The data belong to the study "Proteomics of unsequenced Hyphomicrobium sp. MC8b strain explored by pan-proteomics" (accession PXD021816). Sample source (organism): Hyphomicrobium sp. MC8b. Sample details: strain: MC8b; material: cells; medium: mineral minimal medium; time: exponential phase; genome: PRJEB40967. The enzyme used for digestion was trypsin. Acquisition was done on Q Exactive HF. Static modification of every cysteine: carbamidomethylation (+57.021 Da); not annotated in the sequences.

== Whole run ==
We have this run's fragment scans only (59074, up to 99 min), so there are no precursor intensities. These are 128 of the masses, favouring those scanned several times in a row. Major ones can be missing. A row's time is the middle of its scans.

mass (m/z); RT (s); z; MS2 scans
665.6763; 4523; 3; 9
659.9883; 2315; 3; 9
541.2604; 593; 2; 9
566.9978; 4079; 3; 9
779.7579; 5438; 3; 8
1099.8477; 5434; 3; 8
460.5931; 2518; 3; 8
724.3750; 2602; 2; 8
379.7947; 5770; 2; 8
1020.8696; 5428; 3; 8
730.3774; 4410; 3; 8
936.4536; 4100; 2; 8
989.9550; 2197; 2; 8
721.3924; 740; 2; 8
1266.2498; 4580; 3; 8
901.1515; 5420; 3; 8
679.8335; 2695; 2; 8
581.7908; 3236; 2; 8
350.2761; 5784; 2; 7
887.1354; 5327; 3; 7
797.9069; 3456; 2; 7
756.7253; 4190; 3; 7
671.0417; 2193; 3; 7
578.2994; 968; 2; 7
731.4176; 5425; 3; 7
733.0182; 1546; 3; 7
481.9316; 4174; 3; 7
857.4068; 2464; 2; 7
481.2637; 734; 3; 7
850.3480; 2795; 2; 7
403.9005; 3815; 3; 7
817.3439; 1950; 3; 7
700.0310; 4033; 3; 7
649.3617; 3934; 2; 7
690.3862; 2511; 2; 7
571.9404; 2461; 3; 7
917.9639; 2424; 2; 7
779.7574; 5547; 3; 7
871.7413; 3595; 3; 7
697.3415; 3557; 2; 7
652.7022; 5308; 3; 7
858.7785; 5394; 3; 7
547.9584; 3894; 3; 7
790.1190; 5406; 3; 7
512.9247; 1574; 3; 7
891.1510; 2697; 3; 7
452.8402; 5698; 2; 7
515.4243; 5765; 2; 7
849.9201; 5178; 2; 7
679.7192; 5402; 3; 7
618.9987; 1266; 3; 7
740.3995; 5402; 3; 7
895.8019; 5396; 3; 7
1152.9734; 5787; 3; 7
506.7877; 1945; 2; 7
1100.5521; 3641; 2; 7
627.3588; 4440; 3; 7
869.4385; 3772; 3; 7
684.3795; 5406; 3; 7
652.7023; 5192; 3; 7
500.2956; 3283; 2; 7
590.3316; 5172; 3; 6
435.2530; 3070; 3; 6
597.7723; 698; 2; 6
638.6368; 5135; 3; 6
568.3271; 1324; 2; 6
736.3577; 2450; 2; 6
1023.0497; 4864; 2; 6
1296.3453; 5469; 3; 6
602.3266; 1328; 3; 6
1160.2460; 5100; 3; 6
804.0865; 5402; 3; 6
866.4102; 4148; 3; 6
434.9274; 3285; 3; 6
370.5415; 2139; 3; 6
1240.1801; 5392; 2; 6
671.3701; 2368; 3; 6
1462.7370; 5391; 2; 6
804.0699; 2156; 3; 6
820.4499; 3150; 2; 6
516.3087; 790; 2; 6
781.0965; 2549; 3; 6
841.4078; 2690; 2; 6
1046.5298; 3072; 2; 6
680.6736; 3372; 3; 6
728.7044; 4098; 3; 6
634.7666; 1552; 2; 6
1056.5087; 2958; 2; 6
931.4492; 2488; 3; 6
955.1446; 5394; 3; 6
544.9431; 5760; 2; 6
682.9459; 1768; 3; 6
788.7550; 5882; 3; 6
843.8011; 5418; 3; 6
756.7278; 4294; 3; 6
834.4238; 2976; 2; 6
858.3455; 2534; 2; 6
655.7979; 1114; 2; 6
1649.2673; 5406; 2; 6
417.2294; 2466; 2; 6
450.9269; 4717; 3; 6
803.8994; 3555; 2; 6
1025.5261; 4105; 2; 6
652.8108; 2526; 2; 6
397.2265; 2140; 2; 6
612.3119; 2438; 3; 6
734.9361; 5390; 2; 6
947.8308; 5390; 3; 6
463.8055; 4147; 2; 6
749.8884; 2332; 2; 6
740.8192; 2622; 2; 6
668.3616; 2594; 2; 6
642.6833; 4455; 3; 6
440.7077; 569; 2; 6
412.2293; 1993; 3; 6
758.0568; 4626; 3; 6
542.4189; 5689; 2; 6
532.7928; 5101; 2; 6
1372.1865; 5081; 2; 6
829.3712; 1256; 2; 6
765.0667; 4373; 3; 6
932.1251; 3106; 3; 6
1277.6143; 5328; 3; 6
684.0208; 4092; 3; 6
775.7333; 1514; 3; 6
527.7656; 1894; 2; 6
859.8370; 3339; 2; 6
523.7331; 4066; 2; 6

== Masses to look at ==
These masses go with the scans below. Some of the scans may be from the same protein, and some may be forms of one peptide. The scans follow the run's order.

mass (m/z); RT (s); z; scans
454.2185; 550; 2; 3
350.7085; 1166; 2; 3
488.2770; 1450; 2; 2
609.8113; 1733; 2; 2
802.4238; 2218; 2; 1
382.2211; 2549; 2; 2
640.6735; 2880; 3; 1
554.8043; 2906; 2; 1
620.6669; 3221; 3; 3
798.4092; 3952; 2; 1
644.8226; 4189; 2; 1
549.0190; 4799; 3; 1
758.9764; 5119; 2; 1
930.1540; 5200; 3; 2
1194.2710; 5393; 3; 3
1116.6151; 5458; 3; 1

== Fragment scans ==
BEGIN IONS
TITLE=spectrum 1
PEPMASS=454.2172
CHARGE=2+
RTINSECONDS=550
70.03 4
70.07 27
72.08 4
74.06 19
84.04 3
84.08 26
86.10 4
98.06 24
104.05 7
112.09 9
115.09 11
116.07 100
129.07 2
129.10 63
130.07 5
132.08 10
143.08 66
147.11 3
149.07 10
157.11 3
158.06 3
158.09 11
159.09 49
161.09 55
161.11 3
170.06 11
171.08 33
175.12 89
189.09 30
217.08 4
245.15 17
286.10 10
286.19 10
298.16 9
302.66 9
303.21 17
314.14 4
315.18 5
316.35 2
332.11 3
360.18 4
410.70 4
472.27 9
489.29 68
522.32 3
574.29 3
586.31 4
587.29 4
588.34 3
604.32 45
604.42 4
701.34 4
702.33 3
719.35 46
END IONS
Match: STDDWKR
Certainty: secure, 99%
From: Ribose-5-phosphate isomerase A (rpiA, A0A1I7NWS2, Hyphomicrobium facile)
Peak annotations: immonium T 74.06, immonium K-NH3 84.08, immonium R-NH3 112.09, y1-H2O 157.11, y1-NH3 158.09, immonium W 159.09, a2 161.09, b2-H2O 171.08, y1 175.12, b2 189.09, TD internal 217.08, b3-H2O 286.10, y2-NH3 286.19, y4++ 302.66, y2 303.21, WK internal 315.18, TDD internal 332.11, y5++ 360.18, y6++ 410.70, y3-NH3 472.27, y3 489.29, y4-H2O 586.31, y4-NH3 587.29, y4 604.32, y5-H2O 701.34, y5 719.35

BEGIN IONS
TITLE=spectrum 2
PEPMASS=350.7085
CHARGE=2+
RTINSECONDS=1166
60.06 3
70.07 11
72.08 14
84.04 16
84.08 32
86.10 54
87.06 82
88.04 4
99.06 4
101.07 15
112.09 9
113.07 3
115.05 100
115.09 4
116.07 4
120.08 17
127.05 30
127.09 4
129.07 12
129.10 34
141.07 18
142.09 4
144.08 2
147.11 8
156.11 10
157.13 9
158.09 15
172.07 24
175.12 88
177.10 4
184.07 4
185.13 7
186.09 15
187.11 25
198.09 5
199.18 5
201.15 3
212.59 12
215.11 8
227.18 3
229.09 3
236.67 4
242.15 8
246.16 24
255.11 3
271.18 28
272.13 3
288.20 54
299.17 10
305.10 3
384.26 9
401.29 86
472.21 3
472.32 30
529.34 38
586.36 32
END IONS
Match: GGGGALLR
Certainty: secure, 99%
From: Ribose-5-phosphate isomerase A (rpiA, A0A1I7NWS2, Hyphomicrobium facile)
Peak annotations: immonium L/I 86.10, a2 87.06, GA-CO internal 101.07, immonium R-NH3 112.09, b2 115.05, GA internal 129.07, a3 144.08, AL-CO internal 157.13, y1-NH3 158.09, b3 172.07, y1 175.12, AL internal 185.13, GGA internal 186.09, LL-CO internal 199.18, LL internal 227.18, b4 229.09, y4++ 236.67, GAL internal 242.15, y2-NH3 271.18, y2 288.20, GGAL internal 299.17, y3-NH3 384.26, y3 401.29, y4 472.32, y5 529.34, y6 586.36

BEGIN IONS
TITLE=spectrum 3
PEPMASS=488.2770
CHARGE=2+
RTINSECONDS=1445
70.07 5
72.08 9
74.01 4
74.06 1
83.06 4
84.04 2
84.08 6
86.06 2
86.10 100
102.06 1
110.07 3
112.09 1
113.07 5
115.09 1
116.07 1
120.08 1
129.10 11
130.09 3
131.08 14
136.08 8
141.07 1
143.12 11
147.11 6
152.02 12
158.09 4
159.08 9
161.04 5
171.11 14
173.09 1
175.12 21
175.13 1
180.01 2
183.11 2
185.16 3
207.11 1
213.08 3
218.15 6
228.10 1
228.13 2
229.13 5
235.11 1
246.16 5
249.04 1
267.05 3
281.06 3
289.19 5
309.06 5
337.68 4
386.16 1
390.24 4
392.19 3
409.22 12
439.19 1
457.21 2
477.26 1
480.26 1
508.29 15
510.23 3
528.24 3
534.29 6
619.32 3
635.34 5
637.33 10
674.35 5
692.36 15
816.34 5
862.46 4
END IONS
Match: LGLGTGSTAAK
Certainty: secure, 99%
From: Ribose-5-phosphate isomerase A (rpiA, A0A1I7NWS2, Hyphomicrobium facile)
Peak annotations: immonium T 74.06, immonium K-NH3 84.08, immonium L/I 86.10, y1-H2O 129.10, y1-NH3 130.09, GT-CO internal 131.08, GT-H2O internal 141.07, a2 143.12, y1 147.11, GT internal 159.08, b2 171.11, TA internal 173.09, y2 218.15, GLG internal 228.13, y3 289.19, y8-H2O++ 337.68, y4 390.24, y5 477.26, y6 534.29, y7 635.34, y8-H2O 674.35, y8 692.36, y10 862.46

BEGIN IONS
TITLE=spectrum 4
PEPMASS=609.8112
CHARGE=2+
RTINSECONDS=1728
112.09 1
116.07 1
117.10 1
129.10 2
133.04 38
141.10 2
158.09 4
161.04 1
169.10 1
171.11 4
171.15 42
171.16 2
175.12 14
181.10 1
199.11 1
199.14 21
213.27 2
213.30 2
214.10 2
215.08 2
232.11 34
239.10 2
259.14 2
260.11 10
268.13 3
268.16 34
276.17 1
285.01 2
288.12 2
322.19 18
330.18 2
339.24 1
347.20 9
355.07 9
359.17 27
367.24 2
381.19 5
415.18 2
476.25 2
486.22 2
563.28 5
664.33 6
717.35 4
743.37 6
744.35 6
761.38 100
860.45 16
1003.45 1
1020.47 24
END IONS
Match: VVCVPTSEATR
Certainty: secure, 99%
From: Ribose-5-phosphate isomerase A (rpiA, A0A1I7NWS2, Hyphomicrobium facile)
Peak annotations: immonium R-NH3 112.09, immonium C(cam) 133.04, y1-NH3 158.09, PT-CO internal 171.11, a2 171.15, y1 175.12, PT-H2O internal 181.10, PT internal 199.11, b2 199.14, VC-CO internal 232.11, y2-NH3 259.14, VC internal 260.11, y2 276.17, SEA internal 288.12, y3-NH3 330.18, y3 347.20, b3 359.17, y7++ 381.19, PTSE internal 415.18, y4 476.25, PTSEA internal 486.22, y5 563.28, y6 664.33, b7 743.37, y7-NH3 744.35, y7 761.38, y8 860.45, y9-NH3 1003.45, y9 1020.47

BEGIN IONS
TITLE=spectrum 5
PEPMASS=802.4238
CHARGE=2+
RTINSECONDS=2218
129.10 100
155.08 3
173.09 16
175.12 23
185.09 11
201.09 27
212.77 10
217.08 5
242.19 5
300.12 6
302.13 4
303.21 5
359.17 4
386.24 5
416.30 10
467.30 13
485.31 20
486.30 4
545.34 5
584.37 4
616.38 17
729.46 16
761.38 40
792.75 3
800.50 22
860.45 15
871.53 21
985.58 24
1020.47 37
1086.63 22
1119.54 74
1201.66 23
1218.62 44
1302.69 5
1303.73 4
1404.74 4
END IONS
Relative to scan 4, the neutral mass is about 385.23 Da heavier. The peaks in common include that scan's y1, y7, y8 and y9. Moved by the same mass: that scan's b2 to 584.37 (b6 here).
Match: SGLKVVCVPTSEATR
Certainty: probable, 90%
From: Ribose-5-phosphate isomerase A (rpiA, A0A1I7NWS2, Hyphomicrobium facile)
Peak annotations: AT-H2O internal 155.08, AT internal 173.09, y1 175.12, EA internal 201.09, SE internal 217.08, LK internal 242.19, EAT internal 302.13, VVC internal 359.17, b4 386.24, b5-H2O 467.30, b5 485.31, b6 584.37, y7 761.38, y8 860.45, y9 1020.47, y10 1119.54, y11 1218.62

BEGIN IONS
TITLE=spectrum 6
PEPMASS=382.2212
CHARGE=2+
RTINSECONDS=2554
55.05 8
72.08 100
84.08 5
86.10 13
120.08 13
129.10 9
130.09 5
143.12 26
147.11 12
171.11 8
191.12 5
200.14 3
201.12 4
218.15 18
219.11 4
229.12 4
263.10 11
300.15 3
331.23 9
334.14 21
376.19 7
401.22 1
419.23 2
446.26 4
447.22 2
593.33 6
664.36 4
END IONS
Match: VAFDLAK
Certainty: secure, 99%
Peak annotations: immonium V 72.08, immonium K-NH3 84.08, immonium L/I 86.10, immonium F 120.08, y1-H2O 129.10, y1-NH3 130.09, a2 143.12, y1 147.11, b2 171.11, AF-CO internal 191.12, y2-H2O 200.14, y2-NH3 201.12, y2 218.15, AF internal 219.11, DL internal 229.12, FD internal 263.10, DLA internal 300.15, y3 331.23, AFD internal 334.14, FDL internal 376.19, y4 446.26, AFDL internal 447.22, y5 593.33, y6 664.36

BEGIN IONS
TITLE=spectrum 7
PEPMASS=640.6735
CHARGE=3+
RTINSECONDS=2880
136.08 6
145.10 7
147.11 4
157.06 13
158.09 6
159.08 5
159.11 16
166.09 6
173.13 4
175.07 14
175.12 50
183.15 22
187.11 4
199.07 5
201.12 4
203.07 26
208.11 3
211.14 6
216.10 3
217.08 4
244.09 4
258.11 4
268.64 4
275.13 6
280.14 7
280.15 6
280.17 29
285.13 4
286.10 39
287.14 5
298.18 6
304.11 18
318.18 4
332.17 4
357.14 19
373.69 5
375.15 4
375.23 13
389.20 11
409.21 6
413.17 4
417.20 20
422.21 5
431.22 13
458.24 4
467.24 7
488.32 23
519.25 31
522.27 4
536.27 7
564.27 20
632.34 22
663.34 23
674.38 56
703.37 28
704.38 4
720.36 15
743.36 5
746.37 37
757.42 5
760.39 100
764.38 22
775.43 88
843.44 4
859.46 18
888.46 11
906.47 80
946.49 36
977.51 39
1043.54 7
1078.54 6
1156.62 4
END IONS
Match: AAHHFVTPLSVGALTNER
Certainty: secure, 99%
From: Coenzyme A biosynthesis bifunctional protein CoaBC (coaBC, A0A1I7NTH1, Hyphomicrobium facile)
Peak annotations: y1-NH3 158.09, SV-CO internal 159.11, VT-CO internal 173.13, y1 175.12, PL-CO internal 183.15, SV internal 187.11, VT internal 201.12, PL internal 211.14, TN internal 216.10, NE internal 244.09, HH internal 275.13, b3 280.14, VTP-H2O internal 280.17, y2-NH3 287.14, VTP internal 298.18, b6++ 332.17, b7-H2O++ 373.69, a4 389.20, b4 417.20, b8-H2O++ 422.21, b8++ 431.22, y4 519.25, b10-H2O++ 522.27, a5 536.27, b5 564.27, y5 632.34, b6 663.34, y6 703.37, y7-NH3 743.36, b7-H2O 746.37, y7 760.39, b7 764.38, b8-H2O 843.44, y8 859.46, y9 946.49, b10-H2O 1043.54, y11 1156.62
Likely interfering peptide: SDTAMTGEISLR (2+, m/z 640.81): b2 203.07, b3 304.11, b4 375.15, y3 375.23, y4 488.32, y6 674.38, y7 775.43, y8 906.47, y9 977.51

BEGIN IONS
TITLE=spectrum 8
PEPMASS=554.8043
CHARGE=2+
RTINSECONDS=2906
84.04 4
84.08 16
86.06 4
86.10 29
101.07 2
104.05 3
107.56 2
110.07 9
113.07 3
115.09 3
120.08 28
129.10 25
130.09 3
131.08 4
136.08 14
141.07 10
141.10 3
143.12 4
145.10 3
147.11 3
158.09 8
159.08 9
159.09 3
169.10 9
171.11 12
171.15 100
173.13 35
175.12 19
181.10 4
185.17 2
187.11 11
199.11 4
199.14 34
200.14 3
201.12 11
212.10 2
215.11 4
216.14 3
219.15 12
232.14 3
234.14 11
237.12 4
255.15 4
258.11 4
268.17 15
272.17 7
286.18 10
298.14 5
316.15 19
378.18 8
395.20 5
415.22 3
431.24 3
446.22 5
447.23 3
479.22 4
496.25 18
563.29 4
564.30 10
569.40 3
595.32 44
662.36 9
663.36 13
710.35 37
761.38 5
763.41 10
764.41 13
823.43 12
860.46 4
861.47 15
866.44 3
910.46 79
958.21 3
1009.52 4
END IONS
Match: VVSIDVTYGR
Certainty: secure, 99%
From: Uncharacterized protein (SAMN04488557_3905, A0A1I7NW52, Hyphomicrobium facile)
Peak annotations: immonium L/I 86.10, immonium Y 136.08, y1-NH3 158.09, VS-H2O internal 169.10, a2 171.15, SI-CO internal 173.13, y1 175.12, VS internal 187.11, b2 199.14, SI internal 201.12, y2-NH3 215.11, y2 232.14, b3-H2O 268.17, b3 286.18, SID-H2O internal 298.14, SID internal 316.15, y3-NH3 378.18, y3 395.20, VSID internal 415.22, y4-NH3 479.22, y4 496.25, y5 595.32, y6 710.35, y7 823.43, y8 910.46, y9 1009.52

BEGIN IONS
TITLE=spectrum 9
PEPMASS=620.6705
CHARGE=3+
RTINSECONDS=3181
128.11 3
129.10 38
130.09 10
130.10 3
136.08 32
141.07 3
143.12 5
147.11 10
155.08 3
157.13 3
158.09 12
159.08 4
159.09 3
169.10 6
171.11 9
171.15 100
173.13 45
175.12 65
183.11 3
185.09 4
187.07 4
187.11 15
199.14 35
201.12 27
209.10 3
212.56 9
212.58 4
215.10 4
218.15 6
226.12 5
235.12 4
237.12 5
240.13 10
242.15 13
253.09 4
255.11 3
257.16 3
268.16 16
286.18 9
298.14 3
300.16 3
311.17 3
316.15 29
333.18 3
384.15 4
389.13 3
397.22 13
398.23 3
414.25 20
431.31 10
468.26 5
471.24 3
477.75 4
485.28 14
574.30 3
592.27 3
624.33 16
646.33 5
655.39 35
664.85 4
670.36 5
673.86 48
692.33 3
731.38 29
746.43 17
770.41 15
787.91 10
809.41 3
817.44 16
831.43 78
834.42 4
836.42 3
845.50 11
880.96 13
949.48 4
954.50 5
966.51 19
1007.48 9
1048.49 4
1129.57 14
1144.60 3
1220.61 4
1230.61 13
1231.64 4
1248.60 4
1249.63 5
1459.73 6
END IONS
Relative to scan 8, the neutral mass is about 751.40 Da heavier. Shared peaks include that scan's b2, b3 and y1.
Match: VVSIDVTYGRDGIAPAAR
Certainty: secure, 99%
From: Uncharacterized protein (SAMN04488557_3905, A0A1I7NW52, Hyphomicrobium facile)
Peak annotations: immonium Y 136.08, GI-CO internal 143.12, y1-NH3 158.09, AP internal 169.10, GI internal 171.11, a2 171.15, SI-CO internal 173.13, y1 175.12, SI-H2O internal 183.11, VS internal 187.11, b2 199.14, SI internal 201.12, DV internal 215.10, APA internal 240.13, GIA internal 242.15, b3-H2O 268.16, b3 286.18, SID-H2O internal 298.14, y3-NH3 300.16, APAA internal 311.17, SID internal 316.15, y4-NH3 397.22, y4 414.25, y5-NH3 468.26, y5 485.28, y12++ 624.33, y7 655.39, y13-H2O++ 664.85, y13++ 673.86, y14++ 731.38, y8 770.41, y15++ 787.91, y16++ 831.43, y17++ 880.96, y10-NH3 966.51, y11-NH3 1129.57, y12-NH3 1230.61

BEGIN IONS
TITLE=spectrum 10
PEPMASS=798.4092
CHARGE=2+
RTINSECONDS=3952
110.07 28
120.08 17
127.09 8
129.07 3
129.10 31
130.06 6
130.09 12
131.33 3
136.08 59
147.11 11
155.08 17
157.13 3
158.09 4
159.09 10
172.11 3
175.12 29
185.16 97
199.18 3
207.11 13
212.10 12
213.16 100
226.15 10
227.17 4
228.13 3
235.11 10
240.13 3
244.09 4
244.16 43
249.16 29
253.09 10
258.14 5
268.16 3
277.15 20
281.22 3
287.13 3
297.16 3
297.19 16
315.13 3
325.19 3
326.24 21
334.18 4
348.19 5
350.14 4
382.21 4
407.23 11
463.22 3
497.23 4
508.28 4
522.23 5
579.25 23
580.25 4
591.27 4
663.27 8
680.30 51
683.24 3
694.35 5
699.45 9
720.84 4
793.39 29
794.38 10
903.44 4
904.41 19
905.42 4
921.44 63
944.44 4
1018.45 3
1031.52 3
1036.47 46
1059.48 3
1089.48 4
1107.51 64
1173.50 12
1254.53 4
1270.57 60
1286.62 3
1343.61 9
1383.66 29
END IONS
Match: VILYADQITGSMER
Certainty: secure, 99%
From: UvrABC system protein B (uvrB, A0A1I7MZA0, Hyphomicrobium facile)
Peak annotations: immonium Y 136.08, y1-NH3 158.09, y1 175.12, a2 185.16, IL-CO internal 199.18, YA-CO internal 207.11, b2 213.16, IL internal 227.17, YA internal 235.11, DQ internal 244.09, LY-CO internal 249.16, LY internal 277.15, y2-NH3 287.13, ADQ internal 315.13, b3 326.24, LYA internal 348.19, LYAD internal 463.22, y4 522.23, y5 579.25, y6-NH3 663.27, y6 680.30, y7 793.39, y8-NH3 904.41, y8 921.44, y9-H2O 1018.45, y9 1036.47, y10 1107.51, y11 1270.57, y12 1383.66

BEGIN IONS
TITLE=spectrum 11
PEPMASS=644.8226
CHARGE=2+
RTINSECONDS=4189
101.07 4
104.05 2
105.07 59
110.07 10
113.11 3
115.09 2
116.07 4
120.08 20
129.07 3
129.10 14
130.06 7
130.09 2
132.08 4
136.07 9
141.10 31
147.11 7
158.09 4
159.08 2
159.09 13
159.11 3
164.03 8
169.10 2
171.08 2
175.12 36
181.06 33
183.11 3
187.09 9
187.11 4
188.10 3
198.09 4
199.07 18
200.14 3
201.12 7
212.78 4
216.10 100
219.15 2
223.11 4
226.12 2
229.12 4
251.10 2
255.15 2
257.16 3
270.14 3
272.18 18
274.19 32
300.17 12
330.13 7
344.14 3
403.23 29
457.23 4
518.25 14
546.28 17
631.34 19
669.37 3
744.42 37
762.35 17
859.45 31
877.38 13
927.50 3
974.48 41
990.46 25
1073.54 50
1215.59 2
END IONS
Match: SQVDDLLDEVR
Certainty: secure, 99%
From: UvrABC system protein B (uvrB, A0A1I7MZA0, Hyphomicrobium facile)
Peak annotations: immonium Q 101.07, y1-NH3 158.09, y1 175.12, a2 188.10, b2-H2O 198.09, b2-NH3 199.07, DL-CO internal 201.12, b2 216.10, DL internal 229.12, y2-NH3 257.16, y2 274.19, VDD internal 330.13, DDL internal 344.14, y3 403.23, DDLL internal 457.23, y4 518.25, y5 631.34, y6 744.42, y7 859.45, y8 974.48, y9 1073.54

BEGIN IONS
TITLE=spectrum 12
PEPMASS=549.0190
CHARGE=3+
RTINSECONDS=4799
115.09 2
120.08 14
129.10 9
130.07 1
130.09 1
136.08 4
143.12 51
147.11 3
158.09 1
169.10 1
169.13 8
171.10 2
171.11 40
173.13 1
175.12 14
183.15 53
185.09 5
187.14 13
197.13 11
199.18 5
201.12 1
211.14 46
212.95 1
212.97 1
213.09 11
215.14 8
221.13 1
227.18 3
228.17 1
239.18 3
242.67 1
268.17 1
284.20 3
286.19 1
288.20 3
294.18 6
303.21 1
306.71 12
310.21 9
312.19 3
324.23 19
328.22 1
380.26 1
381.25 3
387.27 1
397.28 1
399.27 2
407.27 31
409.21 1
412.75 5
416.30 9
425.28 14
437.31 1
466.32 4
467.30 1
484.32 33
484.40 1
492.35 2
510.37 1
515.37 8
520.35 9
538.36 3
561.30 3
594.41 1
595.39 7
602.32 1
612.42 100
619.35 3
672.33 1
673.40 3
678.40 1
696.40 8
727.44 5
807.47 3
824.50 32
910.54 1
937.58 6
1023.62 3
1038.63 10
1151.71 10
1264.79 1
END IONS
Match: AVLPIITIPDPVLRK
Certainty: secure, 99%
From: Peptide deformylase (def, A0A1I7MVK3, Hyphomicrobium facile)
Peak annotations: y1-H2O 129.10, y1-NH3 130.09, a2 143.12, y1 147.11, PV-CO internal 169.13, b2 171.11, LP-CO internal 183.15, PD-CO internal 185.09, IT-CO internal 187.14, PV internal 197.13, II-CO internal 199.18, LP internal 211.14, PD internal 213.09, IT internal 215.14, II internal 227.18, b3 284.20, y2-NH3 286.19, TIP-H2O internal 294.18, y2 303.21, y5++ 306.71, VLP internal 310.21, TIP internal 312.19, LPI internal 324.23, IIT internal 328.22, b4 381.25, y3-NH3 399.27, PDPV internal 409.21, y7++ 412.75, y3 416.30, PIIT internal 425.28, LPII internal 437.31, PVLR internal 466.32, y4 515.37, PIITI internal 538.36, y5-NH3 595.39, y5 612.42, PDPVLR internal 678.40, y6 727.44, y7-NH3 807.47, y7 824.50, y8 937.58, y9 1038.63, y10 1151.71, y11 1264.79

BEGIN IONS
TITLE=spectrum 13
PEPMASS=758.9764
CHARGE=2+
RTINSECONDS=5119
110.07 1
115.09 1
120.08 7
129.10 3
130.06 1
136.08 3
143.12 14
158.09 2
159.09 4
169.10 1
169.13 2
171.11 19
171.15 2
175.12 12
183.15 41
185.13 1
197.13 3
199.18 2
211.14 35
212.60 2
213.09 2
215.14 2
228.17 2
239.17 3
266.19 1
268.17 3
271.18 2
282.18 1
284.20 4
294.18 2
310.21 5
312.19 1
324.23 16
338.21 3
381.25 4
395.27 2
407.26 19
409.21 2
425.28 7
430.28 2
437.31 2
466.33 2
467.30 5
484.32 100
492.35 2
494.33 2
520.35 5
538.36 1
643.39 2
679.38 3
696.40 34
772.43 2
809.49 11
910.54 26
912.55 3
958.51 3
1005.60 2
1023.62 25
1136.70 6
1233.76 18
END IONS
Relative to scan 12, this peptide measures about 128.10 Da lighter. The peaks in common include that scan's b2, b3 and b4. Moved by the same mass: that scan's y2 to 175.12 (y1 here), y5 to 484.32 (y4 here), y7 to 696.40 (y6 here), y8 to 809.49 (y7 here), y9 to 910.54 (y8 here).
Match: AVLPIITIPDPVLR
Certainty: secure, 99%
From: Peptide deformylase (def, A0A1I7MVK3, Hyphomicrobium facile)
Peak annotations: a2 143.12, y1-NH3 158.09, PV-CO internal 169.13, b2 171.11, y1 175.12, LP-CO internal 183.15, PV internal 197.13, LP internal 211.14, PD internal 213.09, IT internal 215.14, b3-H2O 266.19, y2-NH3 271.18, b3 284.20, TIP-H2O internal 294.18, VLP internal 310.21, TIP internal 312.19, LPI internal 324.23, b4 381.25, PDPV internal 409.21, PIIT internal 425.28, LPII internal 437.31, y4-NH3 467.30, y4 484.32, b5 494.33, PIITI internal 538.36, y6-NH3 679.38, y6 696.40, y7 809.49, y8 910.54, y9-H2O 1005.60, y9 1023.62, y10 1136.70, y11 1233.76

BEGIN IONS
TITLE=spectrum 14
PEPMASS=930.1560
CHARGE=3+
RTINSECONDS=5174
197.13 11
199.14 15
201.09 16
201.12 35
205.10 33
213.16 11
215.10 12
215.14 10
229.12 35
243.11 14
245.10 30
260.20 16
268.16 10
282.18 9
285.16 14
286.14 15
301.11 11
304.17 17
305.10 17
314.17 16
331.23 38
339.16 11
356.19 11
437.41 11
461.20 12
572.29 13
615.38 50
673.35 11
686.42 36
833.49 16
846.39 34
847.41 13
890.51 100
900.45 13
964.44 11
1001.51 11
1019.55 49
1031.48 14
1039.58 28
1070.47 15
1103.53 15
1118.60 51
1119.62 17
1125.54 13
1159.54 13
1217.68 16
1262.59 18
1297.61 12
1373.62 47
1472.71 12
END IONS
Match: GFVEGDQIGQGAVDVVVVEGFAGNIALK
Certainty: secure, 99%
Peak annotations: VV internal 199.14, VE-CO internal 201.12, b2 205.10, VD internal 215.10, VE internal 229.12, GQG internal 243.11, y2 260.20, GNI internal 285.16, VEG internal 286.14, GDQ internal 301.11, b3 304.17, VDV internal 314.17, y3 331.23, IGQG internal 356.19, y6 615.38, y7 686.42, y8 833.49, b8 846.39, y9 890.51, y10 1019.55, b10 1031.48, y11 1118.60, b12 1159.54, y12 1217.68, b14 1373.62, b15 1472.71

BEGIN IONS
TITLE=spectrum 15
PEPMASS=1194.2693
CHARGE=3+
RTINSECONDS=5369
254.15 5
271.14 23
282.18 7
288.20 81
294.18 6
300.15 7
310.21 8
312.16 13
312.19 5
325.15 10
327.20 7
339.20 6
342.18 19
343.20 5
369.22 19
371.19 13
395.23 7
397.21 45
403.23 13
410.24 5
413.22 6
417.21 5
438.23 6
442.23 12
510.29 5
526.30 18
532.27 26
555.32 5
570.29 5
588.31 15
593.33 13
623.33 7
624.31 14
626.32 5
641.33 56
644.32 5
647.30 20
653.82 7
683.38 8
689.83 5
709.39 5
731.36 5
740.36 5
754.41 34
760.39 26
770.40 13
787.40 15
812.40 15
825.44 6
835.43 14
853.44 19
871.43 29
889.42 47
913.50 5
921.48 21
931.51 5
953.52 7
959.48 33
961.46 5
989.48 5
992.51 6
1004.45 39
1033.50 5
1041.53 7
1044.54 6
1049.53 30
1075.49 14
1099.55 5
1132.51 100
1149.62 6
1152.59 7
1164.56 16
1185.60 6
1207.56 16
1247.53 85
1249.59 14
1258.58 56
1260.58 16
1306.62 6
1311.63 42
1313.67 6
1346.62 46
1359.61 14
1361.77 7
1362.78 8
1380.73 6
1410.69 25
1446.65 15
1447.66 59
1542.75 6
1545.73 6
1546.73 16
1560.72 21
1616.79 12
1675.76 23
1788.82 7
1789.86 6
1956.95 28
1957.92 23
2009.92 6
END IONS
Match: AQAAALGIPLTTLDETPELDLTIDGADEIDS(fo)DLR
Certainty: outside chance, 30%
From: Ribose-5-phosphate isomerase A (rpiA, A0A1I7NWS2, Hyphomicrobium facile), if the peptide is right
Peak annotations: b3 271.14, y2 288.20, b4-NH3 325.15, b4 342.18, y3 403.23, b5 413.22, b6 526.30, y12 1346.62, y13 1447.66, y14-H2O 1542.75, y14 1560.72, y15 1675.76, y16 1788.82

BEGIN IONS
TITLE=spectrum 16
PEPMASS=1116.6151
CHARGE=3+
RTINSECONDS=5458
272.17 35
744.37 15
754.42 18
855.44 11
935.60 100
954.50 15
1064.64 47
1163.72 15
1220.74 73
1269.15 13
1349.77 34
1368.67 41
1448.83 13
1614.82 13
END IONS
Match: no peptide assigned

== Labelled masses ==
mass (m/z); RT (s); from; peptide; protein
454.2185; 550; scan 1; STDDWKR; rpiA
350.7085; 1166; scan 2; GGGGALLR; rpiA
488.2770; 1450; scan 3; LGLGTGSTAAK; rpiA
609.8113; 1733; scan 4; VVCVPTSEATR; rpiA
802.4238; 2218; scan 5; SGLKVVCVPTSEATR; rpiA
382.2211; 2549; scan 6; VAFDLAK; -
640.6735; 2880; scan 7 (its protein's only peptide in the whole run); AAHHFVTPLSVGALTNER; coaBC (rests on one peptide)
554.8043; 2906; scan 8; VVSIDVTYGR; Uncharacterized protein (A0A1I7NW52)
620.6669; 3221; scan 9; VVSIDVTYGRDGIAPAAR; Uncharacterized protein (A0A1I7NW52)
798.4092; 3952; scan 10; VILYADQITGSMER; uvrB
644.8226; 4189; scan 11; SQVDDLLDEVR; uvrB
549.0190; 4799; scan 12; AVLPIITIPDPVLRK; def
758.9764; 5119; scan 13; AVLPIITIPDPVLR; def
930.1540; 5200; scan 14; GFVEGDQIGQGAVDVVVVEGFAGNIALK; -
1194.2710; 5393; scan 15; AQAAALGIPLTTLDETPELDLTIDGADEIDS(fo)DLR (only a guess); rpiA, if the peptide is right
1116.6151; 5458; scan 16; no label; -

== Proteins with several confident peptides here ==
- Scans 1, 2, 3, 4 and 5: 5 peptides of Ribose-5-phosphate isomerase A (rpiA, A0A1I7NWS2, Hyphomicrobium facile). These scans cover residues 2-8, 24-34, 45-59 and 97-104 of its 240 residues. Scan 15 may belong here too.
- Scans 8 and 9: 2 peptides of Uncharacterized protein (SAMN04488557_3905, A0A1I7NW52, Hyphomicrobium facile). These scans cover residues 138-155 of its 193 residues.
- Scans 10 and 11: 2 peptides of UvrABC system protein B (uvrB, A0A1I7MZA0, Hyphomicrobium facile). These scans cover residues 534-544 and 654-667 of its 921 residues.
- Scans 12 and 13: 2 peptides of Peptide deformylase (def, A0A1I7MVK3, Hyphomicrobium facile). These scans cover residues 2-16 of its 171 residues.